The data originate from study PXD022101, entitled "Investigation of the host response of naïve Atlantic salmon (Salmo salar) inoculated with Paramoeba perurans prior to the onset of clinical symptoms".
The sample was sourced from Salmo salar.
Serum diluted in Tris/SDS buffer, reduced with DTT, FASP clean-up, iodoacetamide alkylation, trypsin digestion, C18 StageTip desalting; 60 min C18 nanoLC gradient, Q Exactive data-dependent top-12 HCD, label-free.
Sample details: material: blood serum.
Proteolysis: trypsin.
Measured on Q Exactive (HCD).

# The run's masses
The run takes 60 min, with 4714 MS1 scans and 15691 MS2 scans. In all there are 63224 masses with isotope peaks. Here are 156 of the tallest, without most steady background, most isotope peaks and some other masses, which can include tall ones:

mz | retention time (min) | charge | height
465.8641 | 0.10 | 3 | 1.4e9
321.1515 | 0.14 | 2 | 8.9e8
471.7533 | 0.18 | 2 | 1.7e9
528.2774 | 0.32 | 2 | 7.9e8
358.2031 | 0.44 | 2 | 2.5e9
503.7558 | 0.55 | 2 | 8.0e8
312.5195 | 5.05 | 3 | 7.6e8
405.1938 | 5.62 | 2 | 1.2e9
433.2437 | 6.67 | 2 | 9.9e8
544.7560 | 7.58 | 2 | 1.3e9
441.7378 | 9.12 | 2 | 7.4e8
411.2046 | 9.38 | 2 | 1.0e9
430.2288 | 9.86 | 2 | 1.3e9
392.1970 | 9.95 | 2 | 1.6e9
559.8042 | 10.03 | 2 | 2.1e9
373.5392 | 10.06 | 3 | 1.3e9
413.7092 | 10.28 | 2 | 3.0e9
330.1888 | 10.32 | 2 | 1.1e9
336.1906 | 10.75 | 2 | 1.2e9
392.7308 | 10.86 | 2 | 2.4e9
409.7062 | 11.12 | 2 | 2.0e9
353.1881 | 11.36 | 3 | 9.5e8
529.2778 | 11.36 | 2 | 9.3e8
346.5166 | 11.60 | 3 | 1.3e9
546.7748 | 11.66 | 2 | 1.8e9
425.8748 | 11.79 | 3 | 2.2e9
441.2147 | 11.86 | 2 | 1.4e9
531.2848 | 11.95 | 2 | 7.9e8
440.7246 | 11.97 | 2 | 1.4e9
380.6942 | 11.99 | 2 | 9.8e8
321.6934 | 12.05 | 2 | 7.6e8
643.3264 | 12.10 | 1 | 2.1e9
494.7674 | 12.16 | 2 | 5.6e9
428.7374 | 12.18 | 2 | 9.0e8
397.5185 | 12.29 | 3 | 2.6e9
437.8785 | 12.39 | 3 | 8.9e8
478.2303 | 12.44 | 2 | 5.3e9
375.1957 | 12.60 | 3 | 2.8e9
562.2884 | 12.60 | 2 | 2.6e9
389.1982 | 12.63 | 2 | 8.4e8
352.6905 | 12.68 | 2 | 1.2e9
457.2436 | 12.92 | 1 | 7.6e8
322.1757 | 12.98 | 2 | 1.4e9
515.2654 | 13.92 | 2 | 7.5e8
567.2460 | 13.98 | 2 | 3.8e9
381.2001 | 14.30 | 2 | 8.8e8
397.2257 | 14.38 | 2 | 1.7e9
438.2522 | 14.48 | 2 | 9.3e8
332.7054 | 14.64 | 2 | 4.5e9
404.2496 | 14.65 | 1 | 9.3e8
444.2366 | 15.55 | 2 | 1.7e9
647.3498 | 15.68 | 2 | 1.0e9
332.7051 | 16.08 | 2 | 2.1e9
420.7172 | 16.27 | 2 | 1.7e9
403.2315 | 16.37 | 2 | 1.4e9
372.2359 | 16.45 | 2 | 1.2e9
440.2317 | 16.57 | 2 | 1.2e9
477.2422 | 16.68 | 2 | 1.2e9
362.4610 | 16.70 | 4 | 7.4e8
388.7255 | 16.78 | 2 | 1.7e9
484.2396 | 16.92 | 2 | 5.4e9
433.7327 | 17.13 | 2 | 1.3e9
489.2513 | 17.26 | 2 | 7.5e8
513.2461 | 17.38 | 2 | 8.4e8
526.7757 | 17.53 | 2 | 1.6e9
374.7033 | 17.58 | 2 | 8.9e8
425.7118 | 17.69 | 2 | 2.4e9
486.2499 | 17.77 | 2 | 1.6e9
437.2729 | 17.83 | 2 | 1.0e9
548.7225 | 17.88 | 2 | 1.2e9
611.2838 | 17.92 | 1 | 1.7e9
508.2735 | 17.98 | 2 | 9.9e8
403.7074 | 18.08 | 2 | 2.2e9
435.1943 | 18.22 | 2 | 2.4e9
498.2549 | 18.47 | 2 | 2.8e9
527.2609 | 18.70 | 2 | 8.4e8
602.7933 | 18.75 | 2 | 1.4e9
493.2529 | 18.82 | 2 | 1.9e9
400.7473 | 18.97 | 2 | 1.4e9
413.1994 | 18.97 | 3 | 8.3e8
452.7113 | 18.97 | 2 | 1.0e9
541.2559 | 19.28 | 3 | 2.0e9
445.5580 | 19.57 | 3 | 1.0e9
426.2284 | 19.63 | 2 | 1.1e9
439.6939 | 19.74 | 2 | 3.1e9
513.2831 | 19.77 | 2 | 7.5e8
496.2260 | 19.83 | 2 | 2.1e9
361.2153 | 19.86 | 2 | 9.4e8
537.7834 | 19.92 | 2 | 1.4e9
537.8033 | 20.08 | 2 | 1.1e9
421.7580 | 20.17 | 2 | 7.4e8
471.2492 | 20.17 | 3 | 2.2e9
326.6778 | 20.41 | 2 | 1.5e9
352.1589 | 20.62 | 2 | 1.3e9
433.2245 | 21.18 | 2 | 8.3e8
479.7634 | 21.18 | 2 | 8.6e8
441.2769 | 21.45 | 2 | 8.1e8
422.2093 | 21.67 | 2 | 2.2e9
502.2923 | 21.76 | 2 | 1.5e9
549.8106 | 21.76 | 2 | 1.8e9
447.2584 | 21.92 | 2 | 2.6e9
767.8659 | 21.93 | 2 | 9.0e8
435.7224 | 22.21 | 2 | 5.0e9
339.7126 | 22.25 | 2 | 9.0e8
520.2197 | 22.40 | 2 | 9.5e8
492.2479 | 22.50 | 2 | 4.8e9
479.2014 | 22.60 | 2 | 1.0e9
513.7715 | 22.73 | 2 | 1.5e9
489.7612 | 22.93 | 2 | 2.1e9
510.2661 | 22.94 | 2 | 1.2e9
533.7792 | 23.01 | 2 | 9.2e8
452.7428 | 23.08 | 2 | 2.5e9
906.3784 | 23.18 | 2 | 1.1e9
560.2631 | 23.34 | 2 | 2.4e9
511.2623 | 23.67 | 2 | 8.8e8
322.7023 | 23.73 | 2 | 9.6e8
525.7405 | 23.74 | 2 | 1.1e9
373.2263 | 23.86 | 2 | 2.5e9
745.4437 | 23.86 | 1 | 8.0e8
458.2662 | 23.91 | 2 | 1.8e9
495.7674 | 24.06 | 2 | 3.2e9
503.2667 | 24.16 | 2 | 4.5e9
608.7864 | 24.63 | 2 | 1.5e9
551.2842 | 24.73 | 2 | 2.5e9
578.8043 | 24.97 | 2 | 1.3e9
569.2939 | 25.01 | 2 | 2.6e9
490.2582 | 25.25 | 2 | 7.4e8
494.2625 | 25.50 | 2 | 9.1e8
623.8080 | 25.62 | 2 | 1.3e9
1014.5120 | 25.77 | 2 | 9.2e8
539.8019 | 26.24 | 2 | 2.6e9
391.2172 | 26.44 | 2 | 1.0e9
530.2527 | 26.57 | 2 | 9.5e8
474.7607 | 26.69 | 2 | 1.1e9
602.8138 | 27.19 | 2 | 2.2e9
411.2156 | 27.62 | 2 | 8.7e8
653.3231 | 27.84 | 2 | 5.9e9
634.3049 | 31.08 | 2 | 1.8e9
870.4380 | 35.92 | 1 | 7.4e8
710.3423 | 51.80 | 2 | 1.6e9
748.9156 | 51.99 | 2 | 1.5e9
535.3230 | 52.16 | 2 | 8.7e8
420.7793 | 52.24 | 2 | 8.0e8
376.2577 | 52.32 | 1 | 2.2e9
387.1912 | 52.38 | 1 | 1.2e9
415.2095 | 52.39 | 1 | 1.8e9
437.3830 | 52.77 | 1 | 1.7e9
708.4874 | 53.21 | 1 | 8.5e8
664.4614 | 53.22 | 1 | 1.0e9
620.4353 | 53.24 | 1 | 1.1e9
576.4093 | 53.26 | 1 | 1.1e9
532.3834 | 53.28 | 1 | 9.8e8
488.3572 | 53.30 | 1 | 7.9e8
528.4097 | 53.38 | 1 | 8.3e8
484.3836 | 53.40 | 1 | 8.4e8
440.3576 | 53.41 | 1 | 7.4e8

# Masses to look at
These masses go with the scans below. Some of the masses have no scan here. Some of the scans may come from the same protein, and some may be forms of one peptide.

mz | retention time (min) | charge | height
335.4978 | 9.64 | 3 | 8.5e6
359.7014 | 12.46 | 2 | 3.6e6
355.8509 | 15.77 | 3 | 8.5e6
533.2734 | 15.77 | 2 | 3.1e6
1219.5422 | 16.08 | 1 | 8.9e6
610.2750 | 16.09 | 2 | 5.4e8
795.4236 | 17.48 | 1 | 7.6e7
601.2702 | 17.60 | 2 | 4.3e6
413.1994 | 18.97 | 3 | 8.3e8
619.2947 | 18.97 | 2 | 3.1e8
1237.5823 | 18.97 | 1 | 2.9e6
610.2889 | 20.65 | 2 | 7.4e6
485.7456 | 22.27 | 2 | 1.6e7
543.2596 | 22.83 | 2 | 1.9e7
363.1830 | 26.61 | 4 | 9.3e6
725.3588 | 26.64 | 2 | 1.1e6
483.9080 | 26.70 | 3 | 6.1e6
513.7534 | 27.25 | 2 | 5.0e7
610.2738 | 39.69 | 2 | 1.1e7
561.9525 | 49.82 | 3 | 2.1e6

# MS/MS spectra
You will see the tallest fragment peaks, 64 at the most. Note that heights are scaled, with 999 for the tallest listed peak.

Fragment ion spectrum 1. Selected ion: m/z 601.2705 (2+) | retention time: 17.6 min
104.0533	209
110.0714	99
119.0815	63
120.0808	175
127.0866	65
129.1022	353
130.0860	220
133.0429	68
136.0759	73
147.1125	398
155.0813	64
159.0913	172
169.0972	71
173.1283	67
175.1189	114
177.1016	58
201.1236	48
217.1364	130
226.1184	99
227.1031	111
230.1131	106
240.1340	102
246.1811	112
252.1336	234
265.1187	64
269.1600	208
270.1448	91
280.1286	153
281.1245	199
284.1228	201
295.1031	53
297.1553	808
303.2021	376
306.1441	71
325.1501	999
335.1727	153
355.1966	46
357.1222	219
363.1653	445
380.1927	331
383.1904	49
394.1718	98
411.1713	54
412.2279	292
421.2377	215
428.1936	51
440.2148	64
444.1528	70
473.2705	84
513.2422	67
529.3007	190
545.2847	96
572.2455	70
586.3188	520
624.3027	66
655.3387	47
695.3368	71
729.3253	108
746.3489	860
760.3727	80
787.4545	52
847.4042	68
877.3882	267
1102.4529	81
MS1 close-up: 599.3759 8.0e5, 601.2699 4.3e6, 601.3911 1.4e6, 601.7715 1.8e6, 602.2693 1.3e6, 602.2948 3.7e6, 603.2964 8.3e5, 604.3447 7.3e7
Call: VD[Dehydrated]AGMC[Carbamidomethyl]GPEGVK
How sure: fairly confident
Protein: Hemopexin (hpxa, A0A1S3PQV6)
Explained peaks:
imm M: 104.0533
int GP-28: 127.0866
y1-18: 129.1022
y1-17: 130.0860
imm C(cam): 133.0429
y1: 147.1125
int GP: 155.0813
a2: 169.0972
int PE: 227.1031
a3: 240.1340
y2: 246.1811
int GPE: 284.1228
a4: 297.1553
y3: 303.2021
b4: 325.1501
int D[Dehydrated]AGM: 357.1222
int PEGV: 383.1904
int C[Carbamidomethyl]GPE: 444.1528
y5: 529.3007
y6: 586.3188
y7-17: 729.3253
y7: 746.3489
y8: 877.3882

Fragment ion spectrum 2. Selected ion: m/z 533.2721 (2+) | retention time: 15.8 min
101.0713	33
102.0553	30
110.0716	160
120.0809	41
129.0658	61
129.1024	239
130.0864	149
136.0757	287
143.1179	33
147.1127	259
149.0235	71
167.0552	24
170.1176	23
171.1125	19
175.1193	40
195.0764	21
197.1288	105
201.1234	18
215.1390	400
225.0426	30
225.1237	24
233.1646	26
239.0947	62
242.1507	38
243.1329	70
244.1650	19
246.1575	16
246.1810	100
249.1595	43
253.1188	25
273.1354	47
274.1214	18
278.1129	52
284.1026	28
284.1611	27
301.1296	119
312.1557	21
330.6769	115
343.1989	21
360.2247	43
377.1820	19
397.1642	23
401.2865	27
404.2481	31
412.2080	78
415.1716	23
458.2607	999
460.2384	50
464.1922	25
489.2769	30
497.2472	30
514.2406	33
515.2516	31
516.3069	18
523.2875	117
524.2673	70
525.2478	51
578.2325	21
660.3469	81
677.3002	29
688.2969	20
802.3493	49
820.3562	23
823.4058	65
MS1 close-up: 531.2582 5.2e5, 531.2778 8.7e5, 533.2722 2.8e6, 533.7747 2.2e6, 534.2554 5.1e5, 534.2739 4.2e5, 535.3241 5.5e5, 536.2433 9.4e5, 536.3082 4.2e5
Call: EIYHYNVK
How sure: confident
Protein: Hemopexin (hpxa, A0A1S3PQV6)
Explained peaks:
a1: 102.0553
imm H: 110.0716
y1-18: 129.1024
y1-17: 130.0864
imm Y: 136.0757
y1: 147.1127
a2: 215.1390
b2-18: 225.1237
b2: 243.1329
y2: 246.1810
int YH-28: 273.1354
int YN: 278.1129
int YH: 301.1296
y5^2+: 330.6769
y3-17: 343.1989
y3: 360.2247
int YNV: 377.1820
y6^2+: 412.2080
int HYN: 415.1716
y7-17^2+: 460.2384
int YHY: 464.1922
int HYNV: 514.2406
y4: 523.2875
p-18^2+: 524.2673
b4-18: 525.2478
int YHYN: 578.2325
y5: 660.3469
b6-18: 802.3493
b6: 820.3562
y6: 823.4058

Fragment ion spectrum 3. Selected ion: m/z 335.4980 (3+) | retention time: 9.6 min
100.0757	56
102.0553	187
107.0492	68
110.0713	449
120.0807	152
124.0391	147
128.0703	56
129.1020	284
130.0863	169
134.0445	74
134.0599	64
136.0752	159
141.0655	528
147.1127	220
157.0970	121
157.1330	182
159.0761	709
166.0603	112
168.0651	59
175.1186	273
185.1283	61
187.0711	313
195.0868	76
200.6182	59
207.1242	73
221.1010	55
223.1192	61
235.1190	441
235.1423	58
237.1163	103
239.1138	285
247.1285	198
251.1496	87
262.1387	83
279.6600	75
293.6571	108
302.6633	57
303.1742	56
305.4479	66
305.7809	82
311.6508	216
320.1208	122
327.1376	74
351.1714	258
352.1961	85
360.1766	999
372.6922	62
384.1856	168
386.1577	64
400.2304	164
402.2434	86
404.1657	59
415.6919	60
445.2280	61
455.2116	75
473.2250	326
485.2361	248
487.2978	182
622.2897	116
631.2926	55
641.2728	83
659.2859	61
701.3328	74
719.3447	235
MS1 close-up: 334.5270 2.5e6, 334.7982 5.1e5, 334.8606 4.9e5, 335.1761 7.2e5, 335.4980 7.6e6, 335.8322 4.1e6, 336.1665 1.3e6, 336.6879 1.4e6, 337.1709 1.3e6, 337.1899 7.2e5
Call: VGEPHTHLD
How sure: confident
Protein: Hemopexin (hpxa, A0A1S3PQV6)
Explained peaks:
imm E: 102.0553
imm H: 110.0713
a2: 129.1020
y1: 134.0445
b2: 157.0970
y2: 247.1285
y5^2+: 311.6508
y6-18^2+: 351.1714
int THL: 352.1961
y6^2+: 360.1766
y3: 384.1856
y7-18^2+: 415.6919
int PHTH: 473.2250
y4: 485.2361
y5: 622.2897
y6-18: 701.3328
y6: 719.3447

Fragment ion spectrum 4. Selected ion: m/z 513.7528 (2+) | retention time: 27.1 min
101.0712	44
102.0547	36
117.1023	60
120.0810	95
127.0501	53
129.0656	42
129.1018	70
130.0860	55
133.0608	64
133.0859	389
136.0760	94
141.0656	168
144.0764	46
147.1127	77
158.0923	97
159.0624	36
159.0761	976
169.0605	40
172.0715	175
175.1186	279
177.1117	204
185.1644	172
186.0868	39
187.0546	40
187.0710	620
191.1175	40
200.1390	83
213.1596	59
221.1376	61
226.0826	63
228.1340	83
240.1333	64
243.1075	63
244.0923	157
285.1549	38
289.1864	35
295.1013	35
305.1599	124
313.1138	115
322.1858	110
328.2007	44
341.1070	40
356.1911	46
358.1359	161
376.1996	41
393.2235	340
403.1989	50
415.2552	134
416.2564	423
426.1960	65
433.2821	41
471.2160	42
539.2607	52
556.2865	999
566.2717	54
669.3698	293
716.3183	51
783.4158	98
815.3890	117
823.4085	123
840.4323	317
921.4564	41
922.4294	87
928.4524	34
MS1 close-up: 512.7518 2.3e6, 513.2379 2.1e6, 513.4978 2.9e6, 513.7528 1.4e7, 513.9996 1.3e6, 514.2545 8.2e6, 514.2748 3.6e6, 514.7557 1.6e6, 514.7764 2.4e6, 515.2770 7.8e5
Call: DAGNIYAFR
How sure: confident
Protein: Hemopexin (hpxa, A0A1S3PQV6)
Explained peaks:
int AG-28: 101.0712
imm F: 120.0810
int AG: 129.0656
imm Y: 136.0760
int GN-28: 144.0764
y1-17: 158.0923
a2: 159.0761
b2-18: 169.0605
int GN: 172.0715
y1: 175.1186
b2: 187.0710
int NI-28: 200.1390
b3-18: 226.0826
int NI: 228.1340
int AGN: 243.1075
b3: 244.0923
int GNI: 285.1549
y2-17: 305.1599
y2: 322.1858
b4-17: 341.1070
int AGNI: 356.1911
b4: 358.1359
y3-17: 376.1996
y3: 393.2235
b5: 471.2160
y4-17: 539.2607
y4: 556.2865
y5: 669.3698
y6: 783.4158
y7-17: 823.4085
y7: 840.4323

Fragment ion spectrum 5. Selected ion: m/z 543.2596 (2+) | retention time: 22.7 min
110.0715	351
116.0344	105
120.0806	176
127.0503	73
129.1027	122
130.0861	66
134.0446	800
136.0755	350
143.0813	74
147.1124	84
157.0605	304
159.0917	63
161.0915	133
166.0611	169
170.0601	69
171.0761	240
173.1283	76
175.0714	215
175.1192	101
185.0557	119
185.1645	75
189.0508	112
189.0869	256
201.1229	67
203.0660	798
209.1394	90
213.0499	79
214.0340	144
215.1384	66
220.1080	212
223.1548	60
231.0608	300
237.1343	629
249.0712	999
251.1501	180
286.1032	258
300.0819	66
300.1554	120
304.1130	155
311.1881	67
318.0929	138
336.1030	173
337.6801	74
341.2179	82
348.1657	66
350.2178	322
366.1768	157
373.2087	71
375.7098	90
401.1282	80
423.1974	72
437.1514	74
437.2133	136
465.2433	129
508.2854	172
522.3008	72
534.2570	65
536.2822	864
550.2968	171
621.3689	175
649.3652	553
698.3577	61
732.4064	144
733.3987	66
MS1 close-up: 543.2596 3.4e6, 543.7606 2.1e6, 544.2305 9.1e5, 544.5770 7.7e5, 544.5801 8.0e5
Call: VHLDAITSDD
How sure: confident
Protein: Hemopexin (hpxa, A0A1S3PQV6)
Explained peaks:
imm H: 110.0715
y1-18: 116.0344
y1: 134.0446
int TS-28: 161.0915
int TS-18: 171.0761
int SD-28: 175.0714
int SD-18: 185.0557
int TS: 189.0869
int SD: 203.0660
a2: 209.1394
int IT: 215.1384
int HL-28: 223.1548
y2-18: 231.0608
b2: 237.1343
y2: 249.0712
int HL: 251.1501
int TSD-18: 286.1032
int LDA: 300.1554
int TSD: 304.1130
y3-18: 318.0929
y3: 336.1030
b3: 350.2178
int HLD: 366.1768
int AITS: 373.2087
b7^2+: 375.7098
y4: 437.1514
int HLDA: 437.2133
b4: 465.2433
a5: 508.2854
p-18^2+: 534.2570
b5: 536.2822
a6: 621.3689
b6: 649.3652
b7-18: 732.4064

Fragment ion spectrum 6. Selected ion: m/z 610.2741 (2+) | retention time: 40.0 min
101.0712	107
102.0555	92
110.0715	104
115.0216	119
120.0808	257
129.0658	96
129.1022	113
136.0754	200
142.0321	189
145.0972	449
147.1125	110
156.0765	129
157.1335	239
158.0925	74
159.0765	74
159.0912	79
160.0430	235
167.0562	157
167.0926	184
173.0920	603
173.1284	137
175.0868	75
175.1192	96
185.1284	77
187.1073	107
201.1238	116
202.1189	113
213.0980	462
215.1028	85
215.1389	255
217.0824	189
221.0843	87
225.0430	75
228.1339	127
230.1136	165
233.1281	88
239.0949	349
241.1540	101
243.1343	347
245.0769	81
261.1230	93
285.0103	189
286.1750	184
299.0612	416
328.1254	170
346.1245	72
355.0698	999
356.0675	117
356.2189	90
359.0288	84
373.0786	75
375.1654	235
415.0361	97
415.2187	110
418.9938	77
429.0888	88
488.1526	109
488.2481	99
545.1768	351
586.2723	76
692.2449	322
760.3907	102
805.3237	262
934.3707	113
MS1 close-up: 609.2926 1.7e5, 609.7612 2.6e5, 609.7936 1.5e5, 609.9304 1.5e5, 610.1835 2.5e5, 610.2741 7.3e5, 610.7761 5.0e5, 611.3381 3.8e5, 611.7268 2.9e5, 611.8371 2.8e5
Call: TALELFGC[Carbamidomethyl]DH[Carbamidomethyl]
How sure: leaning
Protein: Hemopexin (hpxa, A0A1S3PQV6), if the peptide is right
Explained peaks:
imm E: 102.0555
imm H: 110.0715
imm F: 120.0808
a2: 145.0972
b2: 173.0920
y1: 213.0980
b3: 286.1750
y2: 328.1254
int LEL: 356.2189
b4: 415.2187
y3: 488.1526
y4: 545.1768
y5: 692.2449
y6: 805.3237
y7: 934.3707

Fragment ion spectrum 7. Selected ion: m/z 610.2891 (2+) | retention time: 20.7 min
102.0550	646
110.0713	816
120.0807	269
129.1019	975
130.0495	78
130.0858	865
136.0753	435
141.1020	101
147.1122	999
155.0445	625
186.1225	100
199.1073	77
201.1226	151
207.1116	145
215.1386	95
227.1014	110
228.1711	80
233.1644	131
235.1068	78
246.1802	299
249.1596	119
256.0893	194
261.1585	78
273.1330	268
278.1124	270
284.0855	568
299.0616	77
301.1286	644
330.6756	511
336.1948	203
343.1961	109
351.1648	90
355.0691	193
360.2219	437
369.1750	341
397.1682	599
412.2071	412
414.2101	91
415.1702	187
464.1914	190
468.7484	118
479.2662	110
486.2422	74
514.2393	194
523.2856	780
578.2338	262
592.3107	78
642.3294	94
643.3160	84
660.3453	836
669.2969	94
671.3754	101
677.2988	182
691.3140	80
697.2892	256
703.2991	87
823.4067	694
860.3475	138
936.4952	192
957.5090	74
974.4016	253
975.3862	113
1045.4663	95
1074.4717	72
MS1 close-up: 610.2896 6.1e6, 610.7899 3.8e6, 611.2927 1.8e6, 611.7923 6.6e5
Against scan 2, this peptide measures about 154.03 Da heavier. The peaks in common include scan 2's y1, y2, y3, y4, y5, y5^2+, y6 and y6^2+. Moved by the same mass: that scan's b2 to 397.1682 (b4 here), b6 to 974.4016 (b8 here).
Call: GD[Dehydrated]EIYHYNVK
How sure: fairly confident
Protein: Hemopexin (hpxa, A0A1S3PQV6)
Explained peaks:
imm E: 102.0550
imm H: 110.0713
y1-18: 129.1019
y1-17: 130.0858
imm Y: 136.0753
y1: 147.1122
b2: 155.0445
y2-18: 228.1711
y2: 246.1802
a3: 256.0893
int YH-28: 273.1330
int YN: 278.1124
b3: 284.0855
int YH: 301.1286
y5^2+: 330.6756
y3-17: 343.1961
y3: 360.2219
a4: 369.1750
b4: 397.1682
y6^2+: 412.2071
int IYH: 414.2101
int HYN: 415.1702
int YHY: 464.1914
y7^2+: 468.7484
int HYNV: 514.2393
y4: 523.2856
int YHYN: 578.2338
y5-17: 643.3160
y5: 660.3453
a6: 669.2969
b6: 697.2892
y6: 823.4067
b7: 860.3475
y7: 936.4952
b8: 974.4016

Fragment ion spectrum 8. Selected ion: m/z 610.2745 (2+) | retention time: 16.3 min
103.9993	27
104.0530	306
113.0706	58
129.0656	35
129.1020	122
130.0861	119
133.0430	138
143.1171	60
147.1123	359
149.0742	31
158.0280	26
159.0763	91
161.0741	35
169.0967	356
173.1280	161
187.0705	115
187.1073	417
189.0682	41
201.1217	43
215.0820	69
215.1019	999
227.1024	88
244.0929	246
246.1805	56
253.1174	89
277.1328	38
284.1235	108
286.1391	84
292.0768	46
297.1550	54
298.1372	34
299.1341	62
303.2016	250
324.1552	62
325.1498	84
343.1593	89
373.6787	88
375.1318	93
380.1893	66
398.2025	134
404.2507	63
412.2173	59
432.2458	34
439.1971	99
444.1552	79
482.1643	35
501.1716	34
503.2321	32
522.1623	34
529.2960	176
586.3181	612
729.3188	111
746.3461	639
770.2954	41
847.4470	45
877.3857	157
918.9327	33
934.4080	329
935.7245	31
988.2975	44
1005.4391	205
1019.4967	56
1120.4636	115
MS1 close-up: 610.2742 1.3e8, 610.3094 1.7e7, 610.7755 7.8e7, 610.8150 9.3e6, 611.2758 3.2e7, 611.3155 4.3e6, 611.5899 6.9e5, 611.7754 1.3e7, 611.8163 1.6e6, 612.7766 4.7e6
Compared with scan 1, this peptide measures about 18.01 Da heavier. The peaks in common include scan 1's y1, y2, y3, y5, y6, y7 and y8. Shifted by that mass: that scan's b4 to 343.1593.
Call: VDAGMC[Carbamidomethyl]GPEGVK
How sure: confident
Protein: Hemopexin (hpxa, A0A1S3PQV6)
Explained peaks:
imm M: 104.0530
int AG: 129.0656
y1-18: 129.1020
y1-17: 130.0861
imm C(cam): 133.0430
y1: 147.1123
int DA-28: 159.0763
int GM-28: 161.0741
int DA: 187.0705
a2: 187.1073
int GM: 189.0682
b2: 215.1019
int PE: 227.1024
int DAG: 244.0929
y2: 246.1805
int GPE: 284.1235
b3: 286.1391
int MC[Carbamidomethyl]: 292.0768
y3: 303.2016
b4-18: 325.1498
b4: 343.1593
y7^2+: 373.6787
int DAGM: 375.1318
y4: 432.2458
y8^2+: 439.1971
int C[Carbamidomethyl]GPE: 444.1552
y5: 529.2960
y6: 586.3181
y7-17: 729.3188
y7: 746.3461
b8-18: 770.2954
y8: 877.3857
y9: 934.4080
y10: 1005.4391
y11: 1120.4636

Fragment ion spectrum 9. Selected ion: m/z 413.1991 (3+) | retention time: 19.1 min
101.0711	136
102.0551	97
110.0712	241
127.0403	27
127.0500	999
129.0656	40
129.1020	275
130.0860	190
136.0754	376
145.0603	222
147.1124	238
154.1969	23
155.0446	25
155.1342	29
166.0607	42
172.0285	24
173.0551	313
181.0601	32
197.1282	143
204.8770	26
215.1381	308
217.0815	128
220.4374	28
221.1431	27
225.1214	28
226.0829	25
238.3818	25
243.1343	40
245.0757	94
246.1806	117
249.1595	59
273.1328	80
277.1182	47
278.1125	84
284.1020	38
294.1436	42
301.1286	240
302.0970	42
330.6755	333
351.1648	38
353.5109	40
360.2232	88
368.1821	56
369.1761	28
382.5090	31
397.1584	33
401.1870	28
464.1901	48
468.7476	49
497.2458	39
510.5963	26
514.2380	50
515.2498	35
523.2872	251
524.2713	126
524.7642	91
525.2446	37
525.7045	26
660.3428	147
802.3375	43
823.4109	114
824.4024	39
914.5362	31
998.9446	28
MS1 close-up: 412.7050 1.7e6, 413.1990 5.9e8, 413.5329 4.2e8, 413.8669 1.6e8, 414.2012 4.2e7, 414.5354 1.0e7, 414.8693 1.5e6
Relative to scan 7, the neutral mass is about 18.01 Da heavier. The peaks in common include that scan's y1, y2, y3, y4, y5, y5^2+, y6 and y7^2+. Shifted by that mass: that scan's b2 to 173.0551, b3 to 302.0970.
Call: GDEIYHYNVK
How sure: confident
Protein: Hemopexin (hpxa, A0A1S3PQV6)
Explained peaks:
imm E: 102.0551
imm H: 110.0712
y1-18: 129.1020
y1-17: 130.0860
imm Y: 136.0754
a2: 145.0603
y1: 147.1124
b2-18: 155.0446
b2: 173.0551
int EI-28: 215.1381
int DE-28: 217.0815
int EI-18: 225.1214
int EI: 243.1343
int DE: 245.0757
y2: 246.1806
int YH-28: 273.1328
int YN: 278.1125
int YH: 301.1286
b3: 302.0970
y5^2+: 330.6755
y3: 360.2232
int YHY: 464.1901
y7^2+: 468.7476
int HYNV: 514.2380
y4: 523.2872
y5: 660.3428
y6: 823.4109

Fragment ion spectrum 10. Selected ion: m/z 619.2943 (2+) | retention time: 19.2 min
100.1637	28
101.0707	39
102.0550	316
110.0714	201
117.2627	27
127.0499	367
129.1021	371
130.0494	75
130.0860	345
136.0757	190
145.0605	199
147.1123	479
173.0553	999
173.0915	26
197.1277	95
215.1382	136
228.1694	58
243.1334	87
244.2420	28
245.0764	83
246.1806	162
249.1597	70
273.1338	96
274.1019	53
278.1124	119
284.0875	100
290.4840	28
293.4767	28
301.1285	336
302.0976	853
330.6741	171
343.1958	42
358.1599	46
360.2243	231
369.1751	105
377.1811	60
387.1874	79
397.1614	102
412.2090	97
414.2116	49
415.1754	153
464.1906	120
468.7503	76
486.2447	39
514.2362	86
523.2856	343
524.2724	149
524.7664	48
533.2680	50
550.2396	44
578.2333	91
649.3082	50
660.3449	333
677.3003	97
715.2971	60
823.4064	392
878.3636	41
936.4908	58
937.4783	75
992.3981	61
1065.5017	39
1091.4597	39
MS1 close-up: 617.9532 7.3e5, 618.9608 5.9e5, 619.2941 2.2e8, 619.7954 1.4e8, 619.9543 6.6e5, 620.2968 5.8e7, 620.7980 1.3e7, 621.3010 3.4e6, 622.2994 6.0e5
The same neutral mass as scan 9, in a different charge state and at about the same time. The peaks in common include scan 9's y1, y2, y3, y4, y5, y5^2+, y6 and y7^2+.
Call: GDEIYHYNVK
How sure: confident
Protein: Hemopexin (hpxa, A0A1S3PQV6)
Explained peaks:
imm E: 102.0550
imm H: 110.0714
y1-18: 129.1021
y1-17: 130.0860
imm Y: 136.0757
a2: 145.0605
y1: 147.1123
b2: 173.0553
int EI-28: 215.1382
y2-18: 228.1694
int EI: 243.1334
int DE: 245.0764
y2: 246.1806
int YH-28: 273.1338
a3: 274.1019
int YN: 278.1124
b3-18: 284.0875
int YH: 301.1285
b3: 302.0976
y5^2+: 330.6741
y3-17: 343.1958
b6^2+: 358.1599
y3: 360.2243
int YNV: 377.1811
a4: 387.1874
y6^2+: 412.2090
int IYH: 414.2116
b4: 415.1754
int YHY: 464.1906
y7^2+: 468.7503
int HYNV: 514.2362
y4: 523.2856
y8-18^2+: 524.2724
y8-17^2+: 524.7664
y8^2+: 533.2680
int YHYN: 578.2333
y5: 660.3449
b6: 715.2971
y6: 823.4064
b7: 878.3636
y7: 936.4908
b8: 992.3981
b9: 1091.4597

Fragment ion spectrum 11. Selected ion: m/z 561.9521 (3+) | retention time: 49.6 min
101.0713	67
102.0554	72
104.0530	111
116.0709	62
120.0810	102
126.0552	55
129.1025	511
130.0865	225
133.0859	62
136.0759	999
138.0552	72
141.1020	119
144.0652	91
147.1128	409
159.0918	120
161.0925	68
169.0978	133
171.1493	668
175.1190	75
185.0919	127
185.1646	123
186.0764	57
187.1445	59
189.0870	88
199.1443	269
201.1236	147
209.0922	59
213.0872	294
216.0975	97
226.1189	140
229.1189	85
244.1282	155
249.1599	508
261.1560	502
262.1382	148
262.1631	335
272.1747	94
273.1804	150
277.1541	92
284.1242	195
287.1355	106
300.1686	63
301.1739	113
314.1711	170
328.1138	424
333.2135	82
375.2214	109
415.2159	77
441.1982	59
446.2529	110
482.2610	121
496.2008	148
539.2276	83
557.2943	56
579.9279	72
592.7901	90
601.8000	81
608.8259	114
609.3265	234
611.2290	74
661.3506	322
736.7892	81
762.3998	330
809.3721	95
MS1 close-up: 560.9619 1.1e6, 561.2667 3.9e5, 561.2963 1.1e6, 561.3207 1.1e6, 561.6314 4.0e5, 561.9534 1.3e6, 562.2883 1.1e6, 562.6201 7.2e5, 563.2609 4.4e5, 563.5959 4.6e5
Call: VVDPAPDDLTSQALDK
How sure: confident
Protein: Catechol O-methyltransferase domain-containing protein 1-like (LOC106577229, A0A1S3N5N5)
Explained peaks:
imm Q: 101.0713
y1-18: 129.1025
y1-17: 130.0865
y1: 147.1128
a2: 171.1493
b2: 199.1443
y2-18: 244.1282
y2: 262.1382
int DPA: 284.1242
int SQA: 287.1355
b3: 314.1711
int PDD: 328.1138
y3: 375.2214
int PDDL: 441.1982
b5: 482.2610
int PAPDD: 496.2008
y5-17: 557.2943
y11-18^2+: 592.7901
y11^2+: 601.8000
y6: 661.3506
y7: 762.3998
b8: 809.3721

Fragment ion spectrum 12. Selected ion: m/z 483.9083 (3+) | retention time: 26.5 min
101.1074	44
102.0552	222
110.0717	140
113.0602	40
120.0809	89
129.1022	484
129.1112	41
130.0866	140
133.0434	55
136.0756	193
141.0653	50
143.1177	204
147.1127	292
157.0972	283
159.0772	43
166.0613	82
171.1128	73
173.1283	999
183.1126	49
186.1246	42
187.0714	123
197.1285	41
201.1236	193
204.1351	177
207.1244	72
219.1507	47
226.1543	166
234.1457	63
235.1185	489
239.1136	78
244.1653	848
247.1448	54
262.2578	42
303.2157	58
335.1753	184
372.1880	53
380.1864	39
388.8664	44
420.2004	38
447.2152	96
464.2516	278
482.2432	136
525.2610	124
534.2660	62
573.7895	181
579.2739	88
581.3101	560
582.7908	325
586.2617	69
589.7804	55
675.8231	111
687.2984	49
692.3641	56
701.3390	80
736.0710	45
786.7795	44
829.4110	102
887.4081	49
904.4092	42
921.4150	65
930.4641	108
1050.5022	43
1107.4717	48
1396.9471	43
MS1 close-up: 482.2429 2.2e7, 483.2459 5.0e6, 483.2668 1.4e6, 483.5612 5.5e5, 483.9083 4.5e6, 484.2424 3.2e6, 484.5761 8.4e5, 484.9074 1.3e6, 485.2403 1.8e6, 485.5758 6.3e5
Compared with scan 3, this peptide measures about 445.23 Da heavier. Shared peaks include scan 3's b2. Moved by the same mass, divided by the ion's charge: that scan's y1 to 579.2739 (y5 here), y2 to 692.3641 (y6 here), y3 to 829.4110 (y7 here), y4 to 930.4641 (y8 here), y5^2+ to 534.2660 (y9^2+ here).
Call: VGEPHTHLDGYPK
How sure: confident
Protein: Hemopexin (hpxa, A0A1S3PQV6)
Explained peaks:
imm K: 101.1074
imm E: 102.0552
imm H: 110.0717
a2: 129.1022
y1-17: 130.0866
imm Y: 136.0756
y1: 147.1127
b2: 157.0972
int GE-28: 159.0772
int GE: 187.0714
int PH-28: 207.1244
y2-18: 226.1543
int PH: 235.1185
int HT: 239.1136
y2: 244.1653
y10^3+: 388.8664
y4-17: 447.2152
y4: 464.2516
y9-18^2+: 525.2610
y9^2+: 534.2660
y10-18^2+: 573.7895
y5: 579.2739
y10^2+: 582.7908
y12^2+: 675.8231
y6: 692.3641
int PHTHLD: 701.3390
y7: 829.4110
y8: 930.4641
y9-17: 1050.5022

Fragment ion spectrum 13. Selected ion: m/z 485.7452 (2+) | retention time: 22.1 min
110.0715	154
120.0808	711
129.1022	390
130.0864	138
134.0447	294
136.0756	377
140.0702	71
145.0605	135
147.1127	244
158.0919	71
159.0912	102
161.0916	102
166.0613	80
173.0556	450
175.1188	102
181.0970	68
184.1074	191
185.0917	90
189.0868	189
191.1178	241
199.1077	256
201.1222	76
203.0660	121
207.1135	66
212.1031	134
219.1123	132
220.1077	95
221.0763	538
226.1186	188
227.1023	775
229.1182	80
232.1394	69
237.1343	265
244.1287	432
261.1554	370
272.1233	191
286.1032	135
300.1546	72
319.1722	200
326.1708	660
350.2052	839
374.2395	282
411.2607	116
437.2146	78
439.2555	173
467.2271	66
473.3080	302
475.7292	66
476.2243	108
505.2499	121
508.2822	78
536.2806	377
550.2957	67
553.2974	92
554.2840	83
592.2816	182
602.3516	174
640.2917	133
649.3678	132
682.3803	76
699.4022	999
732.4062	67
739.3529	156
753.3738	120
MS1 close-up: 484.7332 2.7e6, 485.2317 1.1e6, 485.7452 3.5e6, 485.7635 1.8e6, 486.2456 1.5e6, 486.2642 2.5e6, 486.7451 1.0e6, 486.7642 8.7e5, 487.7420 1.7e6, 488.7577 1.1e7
Relative to scan 5, this peptide measures about 115.03 Da lighter. The peaks in common include that scan's b2, b5, b6 and y1. Shifted by that mass: that scan's y3 to 221.0763 (y2 here).
Call: VHLDAITSD
How sure: leaning
Protein: Hemopexin (hpxa, A0A1S3PQV6), if the peptide is right
Explained peaks:
imm H: 110.0715
y1: 134.0447
y2-18: 203.0660
y2: 221.0763
b2: 237.1343
b5: 536.2806
b6: 649.3678
b7-18: 732.4062

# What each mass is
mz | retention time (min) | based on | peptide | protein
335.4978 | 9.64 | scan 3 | VGEPHTHLD | hpxa
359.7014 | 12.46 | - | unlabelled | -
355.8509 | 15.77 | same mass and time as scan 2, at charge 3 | EIYHYNVK | hpxa
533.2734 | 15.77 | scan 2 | EIYHYNVK | hpxa
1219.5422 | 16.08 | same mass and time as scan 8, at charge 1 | VDAGMC[Carbamidomethyl]GPEGVK | hpxa
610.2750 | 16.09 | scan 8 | VDAGMC[Carbamidomethyl]GPEGVK | hpxa
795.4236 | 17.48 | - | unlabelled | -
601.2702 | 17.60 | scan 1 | VD[Dehydrated]AGMC[Carbamidomethyl]GPEGVK | hpxa
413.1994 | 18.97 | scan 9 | GDEIYHYNVK | hpxa
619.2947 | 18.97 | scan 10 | GDEIYHYNVK | hpxa
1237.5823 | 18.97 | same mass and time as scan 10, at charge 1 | GDEIYHYNVK | hpxa
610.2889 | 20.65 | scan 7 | GD[Dehydrated]EIYHYNVK | hpxa
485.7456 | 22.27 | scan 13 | VHLDAITSD (uncertain) | hpxa, if the peptide is right
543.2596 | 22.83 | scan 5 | VHLDAITSDD | hpxa
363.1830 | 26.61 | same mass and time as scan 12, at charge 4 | VGEPHTHLDGYPK | hpxa
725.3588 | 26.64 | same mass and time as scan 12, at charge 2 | VGEPHTHLDGYPK | hpxa
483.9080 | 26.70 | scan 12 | VGEPHTHLDGYPK | hpxa
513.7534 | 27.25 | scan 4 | DAGNIYAFR | hpxa
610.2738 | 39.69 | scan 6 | TALELFGC[Carbamidomethyl]DH[Carbamidomethyl] (uncertain) | hpxa, if the peptide is right
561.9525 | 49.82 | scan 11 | VVDPAPDDLTSQALDK | Catechol O-methyltransferase domain-containing protein 1-like (A0A1S3N5N5)

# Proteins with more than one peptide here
- Scans 1, 2, 3, 4, 5, 7, 8, 9, 10 and 12: 7 peptides of Hemopexin (hpxa, A0A1S3PQV6). These scans cover residues 177-186, 262-279, 332-344 and 400-411 of its 448 residues. Scans 6 and 13 may belong here too.